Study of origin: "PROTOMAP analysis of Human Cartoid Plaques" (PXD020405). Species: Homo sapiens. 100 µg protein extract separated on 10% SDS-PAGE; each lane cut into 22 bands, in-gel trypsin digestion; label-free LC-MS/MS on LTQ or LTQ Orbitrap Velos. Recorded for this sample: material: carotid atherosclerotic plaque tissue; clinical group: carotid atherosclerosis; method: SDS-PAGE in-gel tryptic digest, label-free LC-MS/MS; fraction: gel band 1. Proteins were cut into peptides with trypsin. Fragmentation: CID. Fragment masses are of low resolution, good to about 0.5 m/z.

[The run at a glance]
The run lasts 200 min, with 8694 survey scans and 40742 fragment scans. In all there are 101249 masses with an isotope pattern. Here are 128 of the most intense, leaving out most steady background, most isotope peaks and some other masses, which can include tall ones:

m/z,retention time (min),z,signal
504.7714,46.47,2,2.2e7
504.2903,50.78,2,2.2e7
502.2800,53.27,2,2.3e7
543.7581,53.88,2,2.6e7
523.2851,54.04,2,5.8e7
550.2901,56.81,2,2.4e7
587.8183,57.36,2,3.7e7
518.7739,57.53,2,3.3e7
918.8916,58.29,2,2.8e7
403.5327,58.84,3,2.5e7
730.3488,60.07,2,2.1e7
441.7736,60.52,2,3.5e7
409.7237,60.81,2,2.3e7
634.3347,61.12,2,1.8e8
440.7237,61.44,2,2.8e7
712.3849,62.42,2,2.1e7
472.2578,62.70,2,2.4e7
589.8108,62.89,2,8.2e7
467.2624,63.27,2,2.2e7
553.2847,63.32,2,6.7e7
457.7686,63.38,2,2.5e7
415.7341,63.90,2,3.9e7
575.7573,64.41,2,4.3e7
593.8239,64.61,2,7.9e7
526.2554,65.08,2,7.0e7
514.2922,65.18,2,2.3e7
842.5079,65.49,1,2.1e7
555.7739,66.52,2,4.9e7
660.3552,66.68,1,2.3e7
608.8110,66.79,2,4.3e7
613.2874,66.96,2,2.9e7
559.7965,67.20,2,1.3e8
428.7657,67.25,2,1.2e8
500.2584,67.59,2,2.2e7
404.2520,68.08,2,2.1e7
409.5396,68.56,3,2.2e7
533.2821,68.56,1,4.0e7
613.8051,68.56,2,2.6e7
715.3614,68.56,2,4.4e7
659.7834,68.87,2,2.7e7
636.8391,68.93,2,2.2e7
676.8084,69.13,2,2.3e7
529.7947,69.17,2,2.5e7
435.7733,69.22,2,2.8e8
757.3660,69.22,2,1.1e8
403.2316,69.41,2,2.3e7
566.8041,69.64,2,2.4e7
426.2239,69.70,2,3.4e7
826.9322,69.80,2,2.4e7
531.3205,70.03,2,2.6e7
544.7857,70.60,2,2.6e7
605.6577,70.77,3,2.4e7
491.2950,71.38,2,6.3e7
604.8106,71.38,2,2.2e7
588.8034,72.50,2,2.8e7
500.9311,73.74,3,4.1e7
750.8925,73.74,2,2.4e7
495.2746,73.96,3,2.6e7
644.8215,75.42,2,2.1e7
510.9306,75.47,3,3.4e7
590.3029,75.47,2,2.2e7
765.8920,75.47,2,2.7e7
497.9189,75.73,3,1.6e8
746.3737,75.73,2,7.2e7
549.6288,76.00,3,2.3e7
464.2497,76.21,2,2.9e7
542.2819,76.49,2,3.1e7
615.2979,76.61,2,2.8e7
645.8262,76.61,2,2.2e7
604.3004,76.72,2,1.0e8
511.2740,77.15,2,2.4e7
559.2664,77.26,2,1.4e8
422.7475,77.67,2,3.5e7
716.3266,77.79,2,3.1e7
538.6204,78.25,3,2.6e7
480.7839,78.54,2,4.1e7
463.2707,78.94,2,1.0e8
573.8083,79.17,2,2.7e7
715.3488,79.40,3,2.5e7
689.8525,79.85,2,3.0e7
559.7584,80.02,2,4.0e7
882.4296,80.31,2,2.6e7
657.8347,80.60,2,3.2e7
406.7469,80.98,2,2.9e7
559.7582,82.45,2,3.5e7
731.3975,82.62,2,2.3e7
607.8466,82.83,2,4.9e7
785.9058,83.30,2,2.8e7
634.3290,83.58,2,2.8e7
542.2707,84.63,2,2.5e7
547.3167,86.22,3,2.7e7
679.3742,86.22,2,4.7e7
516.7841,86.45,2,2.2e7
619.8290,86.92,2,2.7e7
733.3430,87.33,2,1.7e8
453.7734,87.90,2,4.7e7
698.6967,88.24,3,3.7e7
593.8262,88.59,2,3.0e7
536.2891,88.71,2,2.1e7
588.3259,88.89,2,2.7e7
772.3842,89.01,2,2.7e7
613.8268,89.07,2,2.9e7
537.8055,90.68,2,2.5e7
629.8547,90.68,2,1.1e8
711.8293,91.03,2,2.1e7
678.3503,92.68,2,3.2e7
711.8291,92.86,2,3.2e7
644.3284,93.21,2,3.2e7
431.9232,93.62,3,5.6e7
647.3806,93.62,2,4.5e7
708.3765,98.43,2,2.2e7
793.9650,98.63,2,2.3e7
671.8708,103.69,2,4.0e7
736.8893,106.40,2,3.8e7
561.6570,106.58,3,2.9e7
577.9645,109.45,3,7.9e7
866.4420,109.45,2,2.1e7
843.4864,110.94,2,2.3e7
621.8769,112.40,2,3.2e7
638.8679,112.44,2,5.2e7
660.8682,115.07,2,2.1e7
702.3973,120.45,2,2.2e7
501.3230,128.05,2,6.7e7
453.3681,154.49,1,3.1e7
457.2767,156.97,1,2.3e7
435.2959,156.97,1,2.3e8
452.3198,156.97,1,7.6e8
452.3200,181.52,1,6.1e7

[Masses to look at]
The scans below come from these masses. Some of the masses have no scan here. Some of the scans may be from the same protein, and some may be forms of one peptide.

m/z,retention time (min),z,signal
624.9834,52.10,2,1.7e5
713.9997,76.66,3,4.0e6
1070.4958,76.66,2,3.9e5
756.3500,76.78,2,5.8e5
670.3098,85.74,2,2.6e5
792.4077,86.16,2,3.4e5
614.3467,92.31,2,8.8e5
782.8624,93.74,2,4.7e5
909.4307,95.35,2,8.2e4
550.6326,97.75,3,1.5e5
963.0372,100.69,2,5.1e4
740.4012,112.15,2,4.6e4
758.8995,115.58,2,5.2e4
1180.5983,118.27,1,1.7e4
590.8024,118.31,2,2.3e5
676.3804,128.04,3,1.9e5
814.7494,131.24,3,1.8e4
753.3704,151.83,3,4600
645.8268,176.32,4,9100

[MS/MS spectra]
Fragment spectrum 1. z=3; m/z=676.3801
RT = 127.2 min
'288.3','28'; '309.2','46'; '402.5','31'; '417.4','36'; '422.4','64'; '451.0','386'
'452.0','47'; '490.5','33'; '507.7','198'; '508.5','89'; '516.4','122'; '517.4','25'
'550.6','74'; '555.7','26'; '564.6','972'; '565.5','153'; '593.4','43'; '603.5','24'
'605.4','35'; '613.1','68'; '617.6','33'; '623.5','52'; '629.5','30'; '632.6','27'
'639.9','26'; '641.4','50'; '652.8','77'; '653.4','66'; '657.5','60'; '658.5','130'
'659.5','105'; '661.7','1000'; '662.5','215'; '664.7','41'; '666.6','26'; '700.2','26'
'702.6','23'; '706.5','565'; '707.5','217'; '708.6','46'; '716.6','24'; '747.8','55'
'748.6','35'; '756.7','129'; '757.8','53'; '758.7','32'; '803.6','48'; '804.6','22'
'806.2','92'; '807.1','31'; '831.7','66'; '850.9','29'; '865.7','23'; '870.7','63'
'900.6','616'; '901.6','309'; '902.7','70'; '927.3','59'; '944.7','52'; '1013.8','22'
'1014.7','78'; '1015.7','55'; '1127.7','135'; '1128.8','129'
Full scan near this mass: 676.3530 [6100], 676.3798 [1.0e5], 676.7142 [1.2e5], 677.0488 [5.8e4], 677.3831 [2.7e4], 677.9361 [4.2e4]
Leading candidate: NHLVEIPPNLPSSLVELR
Match probability: 0.99
Source protein: Biglycan (BGN, P21810)
Annotated peaks: {"288.3": "y2", "417.4": "y3", "451.0": "b8^2+ or y8^2+", "507.7": "y9^2+ or b9^2+", "516.4": "y4", "517.4": "y4 M+1", "564.6": "y10^2+ or b10^2+", "593.4": "b5", "629.5": "y5", "661.7": "y12^2+", "706.5": "b6", "707.5": "b6 M+1", "716.6": "y6", "756.7": "b14^2+", "806.2": "b15^2+", "870.7": "b16^2+", "900.6": "y8 or b8", "927.3": "b17^2+", "1013.8": "y9", "1014.7": "b9", "1015.7": "b9 M+1", "1127.7": "y10 or b10"}

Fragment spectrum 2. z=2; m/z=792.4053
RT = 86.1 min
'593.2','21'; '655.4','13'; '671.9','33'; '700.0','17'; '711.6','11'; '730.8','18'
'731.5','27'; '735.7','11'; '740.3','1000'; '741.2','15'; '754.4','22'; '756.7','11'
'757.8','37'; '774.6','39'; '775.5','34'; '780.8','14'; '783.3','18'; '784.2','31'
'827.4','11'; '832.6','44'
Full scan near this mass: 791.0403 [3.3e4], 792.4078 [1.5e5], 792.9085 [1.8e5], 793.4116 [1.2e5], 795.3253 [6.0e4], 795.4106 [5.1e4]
Leading candidate: unidentified

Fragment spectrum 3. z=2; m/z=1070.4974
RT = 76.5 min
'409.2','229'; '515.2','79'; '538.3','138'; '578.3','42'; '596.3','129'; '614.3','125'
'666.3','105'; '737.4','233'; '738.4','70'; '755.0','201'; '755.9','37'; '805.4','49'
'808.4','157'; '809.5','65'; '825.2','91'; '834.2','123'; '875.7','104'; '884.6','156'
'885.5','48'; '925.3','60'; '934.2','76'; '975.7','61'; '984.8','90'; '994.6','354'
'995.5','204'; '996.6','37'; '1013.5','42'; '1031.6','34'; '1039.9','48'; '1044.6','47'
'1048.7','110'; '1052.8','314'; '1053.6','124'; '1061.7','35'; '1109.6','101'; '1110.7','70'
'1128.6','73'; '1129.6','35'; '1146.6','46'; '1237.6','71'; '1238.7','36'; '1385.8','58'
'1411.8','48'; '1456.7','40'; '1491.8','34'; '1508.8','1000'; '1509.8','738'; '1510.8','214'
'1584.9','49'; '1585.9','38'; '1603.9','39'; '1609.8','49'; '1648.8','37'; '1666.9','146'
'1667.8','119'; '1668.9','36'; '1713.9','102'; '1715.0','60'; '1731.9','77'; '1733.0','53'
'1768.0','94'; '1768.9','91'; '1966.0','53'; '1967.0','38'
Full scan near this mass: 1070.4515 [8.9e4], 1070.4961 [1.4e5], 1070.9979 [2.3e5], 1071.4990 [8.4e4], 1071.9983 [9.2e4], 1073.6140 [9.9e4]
Leading candidate: ATTVTGTPC[+57.0215]QEWAAQEPHR
Match probability: 0.99
Source protein: Apolipoprotein(a) (LPA, P08519)
Annotated peaks: {"409.2": "y3", "538.3": "y4", "614.3": "b7-H2O", "666.3": "y5", "737.4": "y6", "738.4": "y6 M+1", "755.0": "y12^2+", "805.4": "y13^2+", "808.4": "y7", "809.5": "y7 M+1", "825.2": "y14-H2O^2+", "834.2": "y14^2+", "875.7": "y15-H2O^2+", "884.6": "y15^2+", "934.2": "y16^2+", "984.8": "y17^2+", "994.6": "y8", "995.5": "y8 M+1", "1061.7": "p-H2O^2+", "1128.6": "b11-H2O", "1146.6": "b11", "1385.8": "b13-H2O", "1411.8": "y11", "1456.7": "b14-H2O", "1508.8": "y12", "1509.8": "y12 M+1", "1609.8": "y13", "1648.8": "y14-H2O", "1666.9": "y14", "1667.8": "y14 M+1", "1713.9": "b16-H2O", "1715.0": "b16-H2O M+1", "1731.9": "b16", "1733.0": "b16 M+1", "1768.0": "y15", "1768.9": "y15 M+1", "1966.0": "b18", "1967.0": "b18 M+1"}

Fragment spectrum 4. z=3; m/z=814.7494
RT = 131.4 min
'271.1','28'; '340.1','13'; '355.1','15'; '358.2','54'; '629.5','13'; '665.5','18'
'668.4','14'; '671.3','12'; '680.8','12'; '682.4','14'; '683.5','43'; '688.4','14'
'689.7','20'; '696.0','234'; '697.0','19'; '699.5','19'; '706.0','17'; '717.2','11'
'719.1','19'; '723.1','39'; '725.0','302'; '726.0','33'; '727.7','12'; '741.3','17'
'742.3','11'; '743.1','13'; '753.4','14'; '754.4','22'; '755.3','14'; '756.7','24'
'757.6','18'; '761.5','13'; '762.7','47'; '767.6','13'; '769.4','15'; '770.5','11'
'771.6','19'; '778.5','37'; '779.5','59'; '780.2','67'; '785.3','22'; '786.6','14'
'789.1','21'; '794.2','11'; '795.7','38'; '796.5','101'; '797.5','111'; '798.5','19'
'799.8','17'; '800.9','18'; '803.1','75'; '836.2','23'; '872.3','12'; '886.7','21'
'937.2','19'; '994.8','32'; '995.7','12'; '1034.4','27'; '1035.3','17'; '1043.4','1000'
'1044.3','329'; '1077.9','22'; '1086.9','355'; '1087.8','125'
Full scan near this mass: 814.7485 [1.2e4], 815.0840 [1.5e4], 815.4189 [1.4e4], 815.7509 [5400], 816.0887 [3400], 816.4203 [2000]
Leading candidate: [+27.9949]-EISPDTTLLDLQNNDISELRK
Match probability: 0.35
Other candidates: anything else (confidence 0.65)
Source protein: Biglycan (BGN, P21810), if the peptide is right
Annotated peaks: {"271.1": "b2", "358.2": "b3", "696.0": "y18^3+", "723.1": "y12^2+", "725.0": "y19^3+", "754.4": "b7-H2O", "779.5": "y13^2+", "836.2": "y14^2+", "886.7": "y15^2+", "994.8": "y17^2+", "1043.4": "y18^2+", "1086.9": "y19^2+"}

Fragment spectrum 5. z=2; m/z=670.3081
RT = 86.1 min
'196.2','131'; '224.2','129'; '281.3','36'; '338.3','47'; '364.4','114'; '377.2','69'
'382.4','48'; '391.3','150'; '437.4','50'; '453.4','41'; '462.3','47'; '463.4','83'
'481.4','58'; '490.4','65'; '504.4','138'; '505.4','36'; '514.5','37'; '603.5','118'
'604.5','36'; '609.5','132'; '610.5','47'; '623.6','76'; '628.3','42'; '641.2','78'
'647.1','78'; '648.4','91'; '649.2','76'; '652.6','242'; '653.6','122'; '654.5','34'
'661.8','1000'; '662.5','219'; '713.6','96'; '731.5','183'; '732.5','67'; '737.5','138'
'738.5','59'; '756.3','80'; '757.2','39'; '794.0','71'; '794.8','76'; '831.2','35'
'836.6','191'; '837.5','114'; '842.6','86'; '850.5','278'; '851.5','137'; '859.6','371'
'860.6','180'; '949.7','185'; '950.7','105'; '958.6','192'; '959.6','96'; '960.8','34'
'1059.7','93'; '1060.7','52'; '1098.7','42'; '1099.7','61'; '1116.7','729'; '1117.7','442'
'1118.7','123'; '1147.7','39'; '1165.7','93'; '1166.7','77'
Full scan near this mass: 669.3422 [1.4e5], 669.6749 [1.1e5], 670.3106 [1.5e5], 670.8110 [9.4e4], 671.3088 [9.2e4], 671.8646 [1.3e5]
Leading candidate: none found

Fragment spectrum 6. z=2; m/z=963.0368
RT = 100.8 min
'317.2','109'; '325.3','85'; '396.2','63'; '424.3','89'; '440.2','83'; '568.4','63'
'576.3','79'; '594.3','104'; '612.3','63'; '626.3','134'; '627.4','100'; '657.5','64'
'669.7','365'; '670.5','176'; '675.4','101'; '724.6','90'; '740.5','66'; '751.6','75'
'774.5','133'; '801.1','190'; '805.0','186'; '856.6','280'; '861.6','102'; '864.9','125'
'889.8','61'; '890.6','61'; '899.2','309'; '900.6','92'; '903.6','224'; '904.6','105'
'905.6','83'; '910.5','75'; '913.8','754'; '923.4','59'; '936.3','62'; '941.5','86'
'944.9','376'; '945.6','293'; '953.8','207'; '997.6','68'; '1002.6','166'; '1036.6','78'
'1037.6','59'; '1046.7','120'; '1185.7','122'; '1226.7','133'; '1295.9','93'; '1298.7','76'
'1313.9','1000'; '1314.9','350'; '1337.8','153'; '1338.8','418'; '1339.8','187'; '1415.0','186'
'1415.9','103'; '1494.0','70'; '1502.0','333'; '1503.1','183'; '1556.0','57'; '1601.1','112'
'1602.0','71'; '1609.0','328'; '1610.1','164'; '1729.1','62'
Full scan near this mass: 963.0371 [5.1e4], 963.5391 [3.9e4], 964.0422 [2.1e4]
Leading candidate: VPQVSTPTLVEVSRS[+27.9949]LGK
Match probability: 0.60
Other candidates: VPQVSTPTLVEVS[+27.9949]RSLGK (confidence 0.30)
The peaks do not settle the modification site.
Source protein: Albumin (ALB, P02769, Bos taurus), a common contaminant
Annotated peaks for the leading candidate: {"317.2": "y3", "325.3": "b3", "396.2": "a4", "424.3": "b4", "594.3": "b6-H2O", "612.3": "b6", "675.4": "y6", "751.6": "y14^2+", "774.5": "y7", "801.1": "y15^2+", "805.0": "b15^2+", "861.6": "b16^2+", "903.6": "y8", "904.6": "y8 M+1", "913.8": "y17^2+", "1002.6": "y9", "1295.9": "y12-H2O", "1313.9": "y12", "1314.9": "y12 M+1", "1337.8": "b13", "1415.0": "y13", "1415.9": "y13 M+1", "1494.0": "b14", "1502.0": "y14", "1503.1": "y14 M+1", "1601.1": "y15", "1602.0": "y15 M+1", "1609.0": "b15", "1610.1": "b15 M+1", "1729.1": "y16"}

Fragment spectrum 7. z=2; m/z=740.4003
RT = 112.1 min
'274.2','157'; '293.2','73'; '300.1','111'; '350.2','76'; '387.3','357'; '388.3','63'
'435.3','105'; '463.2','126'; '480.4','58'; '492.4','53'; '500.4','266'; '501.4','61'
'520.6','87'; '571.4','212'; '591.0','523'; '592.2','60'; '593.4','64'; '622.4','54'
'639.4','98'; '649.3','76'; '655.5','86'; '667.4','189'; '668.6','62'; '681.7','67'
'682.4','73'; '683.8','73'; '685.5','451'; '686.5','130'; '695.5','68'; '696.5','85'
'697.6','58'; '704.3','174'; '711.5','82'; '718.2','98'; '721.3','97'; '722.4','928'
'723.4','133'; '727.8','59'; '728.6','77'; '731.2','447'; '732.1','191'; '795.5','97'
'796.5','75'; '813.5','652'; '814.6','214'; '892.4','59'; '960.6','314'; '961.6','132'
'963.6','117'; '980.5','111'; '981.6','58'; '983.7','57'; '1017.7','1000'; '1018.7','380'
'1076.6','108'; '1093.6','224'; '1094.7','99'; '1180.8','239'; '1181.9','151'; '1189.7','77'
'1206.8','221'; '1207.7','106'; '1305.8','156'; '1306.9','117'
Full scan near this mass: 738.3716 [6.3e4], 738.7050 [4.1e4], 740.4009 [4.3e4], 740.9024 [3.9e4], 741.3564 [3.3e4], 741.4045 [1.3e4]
Leading candidate: LGEYGFQNALIVR
Match probability: 0.99
Source protein: Albumin (ALB, P02769, Bos taurus), a common contaminant
Annotated peaks: {"274.2": "y2", "300.1": "b3", "387.3": "y3", "388.3": "y3 M+1", "435.3": "a4", "463.2": "b4", "492.4": "a5", "500.4": "y4", "501.4": "y4 M+1", "571.4": "y5", "591.0": "y10^2+", "649.3": "b6-H2O", "655.5": "y11^2+", "667.4": "b6", "685.5": "y6", "686.5": "y6 M+1", "731.2": "p-H2O^2+", "795.5": "b7", "813.5": "y7", "814.6": "y7 M+1", "892.4": "b8-NH3", "960.6": "y8", "961.6": "y8 M+1", "980.5": "b9", "981.6": "b9 M+1", "1017.7": "y9", "1018.7": "y9 M+1", "1076.6": "b10-NH3", "1093.6": "b10", "1094.7": "b10 M+1", "1180.8": "y10", "1181.9": "y10 M+1", "1189.7": "b11-NH3", "1206.8": "b11", "1207.7": "b11 M+1", "1305.8": "b12", "1306.9": "b12 M+1"}

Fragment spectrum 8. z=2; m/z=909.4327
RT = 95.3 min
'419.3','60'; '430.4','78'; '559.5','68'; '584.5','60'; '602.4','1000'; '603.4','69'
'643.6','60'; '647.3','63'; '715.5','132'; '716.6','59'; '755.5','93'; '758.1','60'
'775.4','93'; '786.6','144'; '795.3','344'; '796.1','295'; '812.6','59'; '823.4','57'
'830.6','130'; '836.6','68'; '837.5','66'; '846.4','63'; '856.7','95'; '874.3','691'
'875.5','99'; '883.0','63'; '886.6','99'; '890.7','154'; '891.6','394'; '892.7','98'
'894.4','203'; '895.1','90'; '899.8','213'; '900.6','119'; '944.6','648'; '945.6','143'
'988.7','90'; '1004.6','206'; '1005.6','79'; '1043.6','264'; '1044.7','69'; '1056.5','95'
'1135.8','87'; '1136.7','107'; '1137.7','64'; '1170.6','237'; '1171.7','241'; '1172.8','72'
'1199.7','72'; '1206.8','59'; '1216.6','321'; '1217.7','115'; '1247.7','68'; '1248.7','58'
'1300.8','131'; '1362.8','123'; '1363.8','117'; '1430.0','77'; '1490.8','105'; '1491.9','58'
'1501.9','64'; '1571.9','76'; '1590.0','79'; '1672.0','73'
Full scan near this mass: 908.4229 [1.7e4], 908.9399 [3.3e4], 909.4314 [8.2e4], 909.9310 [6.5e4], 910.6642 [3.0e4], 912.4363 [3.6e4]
Leading candidate: DIC[+57.0215]EEQVNS[+27.9949]LPGSITK
Match probability: 0.90
Source protein: Complement C3 (C3, P01024)
Annotated peaks: {"430.4": "y4-H2O", "584.5": "y6-H2O", "602.4": "y6", "603.4": "y6 M+1", "647.3": "b5", "715.5": "y7", "716.6": "y7 M+1", "775.4": "b6", "786.6": "y14-H2O^2+", "795.3": "y14^2+", "812.6": "y8-H2O", "830.6": "y8", "846.4": "a7", "874.3": "b7", "875.5": "b7 M+1", "944.6": "y9", "945.6": "y9 M+1", "1043.6": "y10", "1044.7": "y10 M+1", "1171.7": "y11", "1172.8": "y11 M+1", "1199.7": "b10-NH3", "1216.6": "b10", "1217.7": "b10 M+1", "1300.8": "y12", "1571.9": "y14-H2O", "1672.0": "b15"}

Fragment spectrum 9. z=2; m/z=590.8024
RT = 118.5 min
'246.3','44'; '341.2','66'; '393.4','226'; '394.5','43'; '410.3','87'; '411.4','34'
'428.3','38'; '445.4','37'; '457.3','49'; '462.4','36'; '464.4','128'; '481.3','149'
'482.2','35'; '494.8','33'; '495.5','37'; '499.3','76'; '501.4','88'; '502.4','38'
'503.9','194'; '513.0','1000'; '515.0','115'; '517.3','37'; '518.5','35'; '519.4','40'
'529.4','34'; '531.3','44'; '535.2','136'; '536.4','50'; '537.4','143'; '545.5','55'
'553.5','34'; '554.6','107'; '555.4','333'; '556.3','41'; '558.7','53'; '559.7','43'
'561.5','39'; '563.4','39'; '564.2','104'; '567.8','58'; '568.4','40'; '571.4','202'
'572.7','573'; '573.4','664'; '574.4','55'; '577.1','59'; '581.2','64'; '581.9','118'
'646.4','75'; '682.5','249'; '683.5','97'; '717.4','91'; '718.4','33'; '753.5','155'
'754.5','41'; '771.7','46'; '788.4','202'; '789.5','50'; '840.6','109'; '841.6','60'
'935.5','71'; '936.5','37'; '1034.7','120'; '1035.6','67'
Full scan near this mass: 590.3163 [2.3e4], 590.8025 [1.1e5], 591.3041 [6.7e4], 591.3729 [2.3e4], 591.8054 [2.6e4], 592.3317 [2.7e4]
Leading candidate: [+27.9949]-QPSSAFAAFVK
Match probability: 0.90
Source protein: Complement C3 (C3, P01024)
Annotated peaks: {"246.3": "y2", "341.2": "b3", "393.4": "y3", "394.5": "y3 M+1", "410.3": "b4-H2O", "411.4": "b4-H2O M+1", "428.3": "b4", "464.4": "y4", "481.3": "b5-H2O", "482.2": "b5-H2O M+1", "499.3": "b5", "503.9": "y10-H2O^2+", "513.0": "y10^2+", "581.9": "p-H2O^2+", "646.4": "b6", "682.5": "y6", "683.5": "y6 M+1", "717.4": "b7", "718.4": "b7 M+1", "753.5": "y7", "754.5": "y7 M+1", "788.4": "b8", "789.5": "b8 M+1", "840.6": "y8", "841.6": "y8 M+1", "935.5": "b9", "936.5": "b9 M+1", "1034.7": "b10", "1035.6": "b10 M+1"}

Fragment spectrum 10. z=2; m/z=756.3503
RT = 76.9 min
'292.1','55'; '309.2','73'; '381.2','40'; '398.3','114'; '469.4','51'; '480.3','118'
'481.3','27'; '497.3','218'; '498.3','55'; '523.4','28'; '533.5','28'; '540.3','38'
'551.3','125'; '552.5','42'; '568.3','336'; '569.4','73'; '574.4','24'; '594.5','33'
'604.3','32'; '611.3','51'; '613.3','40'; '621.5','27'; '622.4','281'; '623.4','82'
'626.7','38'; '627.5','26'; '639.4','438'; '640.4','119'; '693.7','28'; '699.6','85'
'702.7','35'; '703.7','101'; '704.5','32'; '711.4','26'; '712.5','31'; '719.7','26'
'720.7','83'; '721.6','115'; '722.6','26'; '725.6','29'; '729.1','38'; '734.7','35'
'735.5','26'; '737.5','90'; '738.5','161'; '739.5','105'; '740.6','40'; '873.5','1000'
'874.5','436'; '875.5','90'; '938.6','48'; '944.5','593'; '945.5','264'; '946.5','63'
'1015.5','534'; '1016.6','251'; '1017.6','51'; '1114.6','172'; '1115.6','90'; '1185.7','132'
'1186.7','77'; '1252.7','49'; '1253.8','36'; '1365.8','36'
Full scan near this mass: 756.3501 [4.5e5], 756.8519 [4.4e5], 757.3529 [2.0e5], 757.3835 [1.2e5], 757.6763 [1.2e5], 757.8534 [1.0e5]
Leading candidate: NPDAVAAPYC[+71.0371]YTR
Match probability: 0.70
Other candidates: anything else (confidence 0.30)
Source protein: Apolipoprotein(a) (LPA, P08519), if the peptide is right
Annotated peaks: {"309.2": "b3-H2O", "381.2": "b4-NH3", "398.3": "b4", "469.4": "a5", "480.3": "b5-NH3", "481.3": "b5-NH3 M+1", "497.3": "b5", "498.3": "b5 M+1", "551.3": "b6-NH3", "552.5": "b6-NH3 M+1", "568.3": "b6", "569.4": "b6 M+1", "613.3": "y4", "622.4": "b7-NH3", "623.4": "b7-NH3 M+1", "639.4": "b7", "640.4": "b7 M+1", "699.6": "y12^2+", "873.5": "y6", "874.5": "y6 M+1", "944.5": "y7", "945.5": "y7 M+1", "1015.5": "y8", "1016.6": "y8 M+1", "1114.6": "y9", "1115.6": "y9 M+1", "1185.7": "y10", "1186.7": "y10 M+1"}

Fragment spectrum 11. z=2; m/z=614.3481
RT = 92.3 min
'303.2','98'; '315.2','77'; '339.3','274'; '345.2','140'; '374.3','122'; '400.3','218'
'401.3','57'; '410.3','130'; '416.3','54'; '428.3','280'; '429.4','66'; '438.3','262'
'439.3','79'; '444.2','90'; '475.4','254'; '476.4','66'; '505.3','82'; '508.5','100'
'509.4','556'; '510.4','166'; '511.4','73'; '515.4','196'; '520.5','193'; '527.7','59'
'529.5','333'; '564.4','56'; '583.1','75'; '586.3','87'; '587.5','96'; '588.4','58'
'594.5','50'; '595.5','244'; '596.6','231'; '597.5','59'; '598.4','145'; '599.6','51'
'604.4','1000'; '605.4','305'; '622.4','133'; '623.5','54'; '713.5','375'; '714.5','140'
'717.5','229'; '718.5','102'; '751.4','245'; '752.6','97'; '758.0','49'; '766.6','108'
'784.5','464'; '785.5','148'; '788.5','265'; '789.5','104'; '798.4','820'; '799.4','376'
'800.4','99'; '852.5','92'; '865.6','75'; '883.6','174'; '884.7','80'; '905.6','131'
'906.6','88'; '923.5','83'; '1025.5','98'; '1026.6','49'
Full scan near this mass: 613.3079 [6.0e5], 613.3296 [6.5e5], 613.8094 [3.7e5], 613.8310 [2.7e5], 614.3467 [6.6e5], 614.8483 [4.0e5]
Leading candidate: GLC[+71.0371]VATPVQLR
Match probability: 0.90
Source protein: Complement C4-A (C4A, P0C0L4) (or a close relative)
Annotated peaks: {"345.2": "b3", "416.3": "y3", "444.2": "b4", "515.4": "y4", "529.5": "y9^2+", "594.5": "y5-H2O", "598.4": "b6-H2O", "599.6": "b6-H2O M+1", "713.5": "y6", "714.5": "y6 M+1", "784.5": "y7", "785.5": "y7 M+1", "865.6": "y8-H2O", "883.6": "y8", "884.7": "y8 M+1", "923.5": "b9-NH3"}

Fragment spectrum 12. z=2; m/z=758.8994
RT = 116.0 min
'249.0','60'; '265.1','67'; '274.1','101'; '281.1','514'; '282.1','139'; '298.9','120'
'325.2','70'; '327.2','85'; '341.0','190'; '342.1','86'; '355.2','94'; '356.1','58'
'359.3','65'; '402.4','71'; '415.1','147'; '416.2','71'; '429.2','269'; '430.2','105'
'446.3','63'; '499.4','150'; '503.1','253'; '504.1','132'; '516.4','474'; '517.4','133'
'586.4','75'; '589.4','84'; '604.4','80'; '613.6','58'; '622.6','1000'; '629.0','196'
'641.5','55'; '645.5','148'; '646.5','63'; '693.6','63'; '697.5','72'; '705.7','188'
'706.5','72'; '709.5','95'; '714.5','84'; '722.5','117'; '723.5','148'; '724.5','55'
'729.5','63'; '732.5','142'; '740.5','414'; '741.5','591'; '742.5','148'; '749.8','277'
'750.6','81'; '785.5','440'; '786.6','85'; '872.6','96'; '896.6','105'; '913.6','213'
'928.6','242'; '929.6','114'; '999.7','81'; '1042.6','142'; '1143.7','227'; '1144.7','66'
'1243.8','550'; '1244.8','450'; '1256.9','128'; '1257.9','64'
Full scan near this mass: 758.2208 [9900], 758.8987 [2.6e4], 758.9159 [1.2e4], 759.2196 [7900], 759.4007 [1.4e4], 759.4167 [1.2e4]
Leading candidate: VC[+71.0371]PFAGILENGAVR
Match probability: 0.90
Source protein: Beta-2-glycoprotein 1 (APOH, P02749)
Annotated peaks: {"402.4": "y4", "499.4": "y5-NH3", "516.4": "y5", "517.4": "y5 M+1", "589.4": "b5", "613.6": "y12-H2O^2+", "622.6": "y12^2+", "645.5": "y6", "646.5": "b6", "709.5": "y13^2+", "741.5": "b7-H2O or y7-NH3", "872.6": "b8", "928.6": "y9", "929.6": "y9 M+1", "999.7": "y10", "1243.8": "y12", "1244.8": "y12 M+1"}

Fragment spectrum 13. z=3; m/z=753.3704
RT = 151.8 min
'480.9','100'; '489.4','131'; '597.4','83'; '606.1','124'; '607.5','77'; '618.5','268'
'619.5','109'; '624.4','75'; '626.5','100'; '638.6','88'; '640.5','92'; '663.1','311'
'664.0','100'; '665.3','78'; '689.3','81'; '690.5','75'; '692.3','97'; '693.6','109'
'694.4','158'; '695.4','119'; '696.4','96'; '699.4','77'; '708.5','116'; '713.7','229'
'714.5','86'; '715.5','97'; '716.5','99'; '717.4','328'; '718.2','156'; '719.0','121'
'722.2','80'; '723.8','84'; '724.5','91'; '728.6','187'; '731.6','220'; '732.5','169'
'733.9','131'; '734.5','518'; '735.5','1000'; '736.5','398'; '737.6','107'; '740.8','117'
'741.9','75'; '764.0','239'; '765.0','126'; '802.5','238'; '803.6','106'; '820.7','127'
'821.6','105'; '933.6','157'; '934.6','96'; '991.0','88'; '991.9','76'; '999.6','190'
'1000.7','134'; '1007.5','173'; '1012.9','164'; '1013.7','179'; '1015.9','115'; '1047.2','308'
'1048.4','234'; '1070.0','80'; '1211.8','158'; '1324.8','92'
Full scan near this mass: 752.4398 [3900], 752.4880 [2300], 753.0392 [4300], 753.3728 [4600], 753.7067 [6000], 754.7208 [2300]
Leading candidate: VQLSNDFDEYIMAIEQTIK selected as M+1
Match probability: 0.85
Other candidates: anything else (confidence 0.15)
Source protein: Complement C3 (C3, P01024)
Annotated peaks: {"489.4": "y4", "618.5": "y5", "619.5": "y5 M+1", "663.1": "b11^2+", "728.6": "b12^2+", "731.6": "y6", "764.0": "b13^2+", "802.5": "y7", "803.6": "y7 M+1", "820.7": "b14^2+", "933.6": "y8", "934.6": "y8 M+1", "999.6": "b17^2+", "1015.9": "y17^2+", "1047.2": "b18-H2O^2+", "1324.8": "b11"}

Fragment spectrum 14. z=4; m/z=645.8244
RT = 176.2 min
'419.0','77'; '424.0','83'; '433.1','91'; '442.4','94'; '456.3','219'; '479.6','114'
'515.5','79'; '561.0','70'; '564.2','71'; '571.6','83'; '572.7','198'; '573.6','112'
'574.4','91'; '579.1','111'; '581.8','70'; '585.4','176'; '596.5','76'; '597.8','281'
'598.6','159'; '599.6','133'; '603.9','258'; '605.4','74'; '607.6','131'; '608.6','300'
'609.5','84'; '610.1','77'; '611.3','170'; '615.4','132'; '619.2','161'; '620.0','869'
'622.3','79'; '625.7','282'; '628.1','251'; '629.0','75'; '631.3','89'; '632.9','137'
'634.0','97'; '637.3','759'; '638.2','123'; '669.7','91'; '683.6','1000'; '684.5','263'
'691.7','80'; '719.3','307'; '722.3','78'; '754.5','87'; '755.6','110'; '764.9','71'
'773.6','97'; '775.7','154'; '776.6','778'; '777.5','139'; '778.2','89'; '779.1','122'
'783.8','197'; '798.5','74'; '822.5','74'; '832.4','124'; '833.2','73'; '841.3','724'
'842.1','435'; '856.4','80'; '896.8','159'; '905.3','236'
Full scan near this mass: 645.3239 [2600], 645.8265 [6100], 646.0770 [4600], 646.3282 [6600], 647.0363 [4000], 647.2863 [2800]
Leading candidate: QKPDGVFQEDAPVIHQEM[+15.9949]IGGLR
Match probability: 0.55
Other candidates: QKPDGVFQEDAP[+15.9949]VIHQEMIGGLR (confidence 0.05); anything else (confidence 0.40)
The peaks do not settle the modification site.
Source protein: Complement C3 (C3, P01024), if the peptide is right
Annotated peaks for the leading candidate: {"608.6": "b11^2+", "683.6": "y12^2+", "719.3": "y13^2+", "776.6": "y14^2+", "822.5": "b15-H2O^2+", "841.3": "y15^2+", "905.3": "y16^2+"}

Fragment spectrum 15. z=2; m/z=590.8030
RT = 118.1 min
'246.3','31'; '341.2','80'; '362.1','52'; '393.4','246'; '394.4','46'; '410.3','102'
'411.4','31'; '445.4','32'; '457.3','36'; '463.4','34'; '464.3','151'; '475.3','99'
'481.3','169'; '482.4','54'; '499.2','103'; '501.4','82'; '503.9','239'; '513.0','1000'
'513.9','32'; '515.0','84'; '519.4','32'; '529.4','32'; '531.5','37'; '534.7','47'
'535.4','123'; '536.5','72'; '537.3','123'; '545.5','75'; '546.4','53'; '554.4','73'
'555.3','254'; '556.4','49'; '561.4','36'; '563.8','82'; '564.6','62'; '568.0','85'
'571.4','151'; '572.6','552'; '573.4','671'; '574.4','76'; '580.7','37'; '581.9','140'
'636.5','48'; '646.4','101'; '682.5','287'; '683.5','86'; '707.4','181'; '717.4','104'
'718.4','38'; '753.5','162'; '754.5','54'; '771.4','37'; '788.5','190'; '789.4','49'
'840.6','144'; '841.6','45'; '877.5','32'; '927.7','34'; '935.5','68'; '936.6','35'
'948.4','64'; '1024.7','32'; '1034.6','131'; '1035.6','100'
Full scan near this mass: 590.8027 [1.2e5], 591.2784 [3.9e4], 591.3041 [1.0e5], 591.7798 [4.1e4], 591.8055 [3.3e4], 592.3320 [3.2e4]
Same precursor as scan 9 and at about the same time. Shared peaks include scan 9's b10, y2, y3, y4, y6, y7, y8 and y10^2+.
Leading candidate: [+27.9949]-QPSSAFAAFVK
Match probability: 0.90
Source protein: Complement C3 (C3, P01024)
Annotated peaks: {"246.3": "y2", "341.2": "b3", "393.4": "y3", "394.4": "y3 M+1", "410.3": "b4-H2O", "411.4": "b4-H2O M+1", "464.3": "y4", "481.3": "b5-H2O", "499.2": "b5", "513.0": "y10^2+", "535.4": "y5", "581.9": "p-H2O^2+", "646.4": "b6", "682.5": "y6", "683.5": "y6 M+1", "717.4": "b7", "718.4": "b7 M+1", "753.5": "y7", "754.5": "y7 M+1", "771.4": "b8-NH3", "788.5": "b8", "789.4": "b8 M+1", "840.6": "y8", "841.6": "y8 M+1", "927.7": "y9", "935.5": "b9", "936.6": "b9 M+1", "1024.7": "y10", "1034.6": "b10", "1035.6": "b10 M+1"}

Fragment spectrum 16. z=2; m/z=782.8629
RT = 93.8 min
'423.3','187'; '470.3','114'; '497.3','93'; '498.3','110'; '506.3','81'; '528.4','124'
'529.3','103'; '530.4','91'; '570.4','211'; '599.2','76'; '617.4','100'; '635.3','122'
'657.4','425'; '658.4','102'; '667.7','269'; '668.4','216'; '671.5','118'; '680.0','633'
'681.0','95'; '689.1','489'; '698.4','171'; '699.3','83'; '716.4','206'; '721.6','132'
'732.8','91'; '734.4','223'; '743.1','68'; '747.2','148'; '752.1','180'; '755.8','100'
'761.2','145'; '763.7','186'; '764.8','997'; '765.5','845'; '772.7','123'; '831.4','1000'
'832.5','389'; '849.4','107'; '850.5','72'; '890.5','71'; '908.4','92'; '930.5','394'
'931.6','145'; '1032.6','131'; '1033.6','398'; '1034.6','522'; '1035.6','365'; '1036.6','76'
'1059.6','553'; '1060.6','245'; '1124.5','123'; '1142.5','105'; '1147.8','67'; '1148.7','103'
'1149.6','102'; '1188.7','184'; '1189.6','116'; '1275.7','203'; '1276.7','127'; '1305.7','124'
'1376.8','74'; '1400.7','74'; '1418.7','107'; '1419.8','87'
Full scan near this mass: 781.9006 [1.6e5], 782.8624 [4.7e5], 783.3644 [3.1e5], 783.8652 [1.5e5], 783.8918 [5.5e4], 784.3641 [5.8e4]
Leading candidate: TSTSEEVC[+71.0371]SFYLK
Match probability: 0.90
Source protein: Complement C5 (C5, P01031)
Annotated peaks: {"423.3": "y3", "506.3": "b5", "570.4": "y4", "635.3": "b6", "657.4": "y5", "658.4": "y5 M+1", "680.0": "y11-H2O^2+", "689.1": "y11^2+", "716.4": "b7-H2O", "734.4": "b7", "831.4": "y6", "832.5": "y6 M+1", "890.5": "b8-H2O", "908.4": "b8", "930.5": "y7", "931.6": "y7 M+1", "1059.6": "y8", "1060.6": "y8 M+1", "1124.5": "b10-H2O", "1142.5": "b10", "1188.7": "y9", "1189.6": "y9 M+1", "1275.7": "y10", "1276.7": "y10 M+1", "1376.8": "y11", "1400.7": "b12-H2O", "1418.7": "b12", "1419.8": "b12 M+1"}

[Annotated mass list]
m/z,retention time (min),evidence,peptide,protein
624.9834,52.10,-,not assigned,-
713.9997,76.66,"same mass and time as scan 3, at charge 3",ATTVTGTPC[+57.0215]QEWAAQEPHR,LPA
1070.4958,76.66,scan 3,ATTVTGTPC[+57.0215]QEWAAQEPHR,LPA
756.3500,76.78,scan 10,NPDAVAAPYC[+71.0371]YTR (uncertain),"LPA, if the peptide is right"
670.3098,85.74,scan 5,not assigned,-
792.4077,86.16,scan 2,not assigned,-
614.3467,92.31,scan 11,GLC[+71.0371]VATPVQLR,C4A (or a close relative)
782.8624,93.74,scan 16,TSTSEEVC[+71.0371]SFYLK,C5
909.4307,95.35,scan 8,DIC[+57.0215]EEQVNS[+27.9949]LPGSITK,C3
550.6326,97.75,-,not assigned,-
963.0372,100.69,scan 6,VPQVSTPTLVEVSRS[+27.9949]LGK (site uncertain),"ALB of Bos taurus, a contaminant"
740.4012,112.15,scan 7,LGEYGFQNALIVR,"ALB of Bos taurus, a contaminant"
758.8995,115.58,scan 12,VC[+71.0371]PFAGILENGAVR,APOH
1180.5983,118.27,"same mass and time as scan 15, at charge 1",[+27.9949]-QPSSAFAAFVK,C3
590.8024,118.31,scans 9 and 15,[+27.9949]-QPSSAFAAFVK,C3
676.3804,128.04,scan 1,NHLVEIPPNLPSSLVELR,BGN
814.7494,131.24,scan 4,[+27.9949]-EISPDTTLLDLQNNDISELRK (only a guess),"BGN, if the peptide is right"
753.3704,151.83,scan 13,VQLSNDFDEYIMAIEQTIK selected as M+1,C3
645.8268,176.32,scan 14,QKPDGVFQEDAPVIHQEM[+15.9949]IGGLR (uncertain),"C3, if the peptide is right"

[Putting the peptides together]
- Scans 6 and 7: 2 peptides of Albumin (ALB, P02769, Bos taurus), a common contaminant. These scans cover residues 421-433 and 438-455 of its 607 residues.
- Scans 8, 9, 13 and 15: 3 peptides of Complement C3 (C3, P01024). These scans cover residues 1061-1071, 1156-1171 and 1552-1570 of its 1663 residues. Scan 14 may belong here too.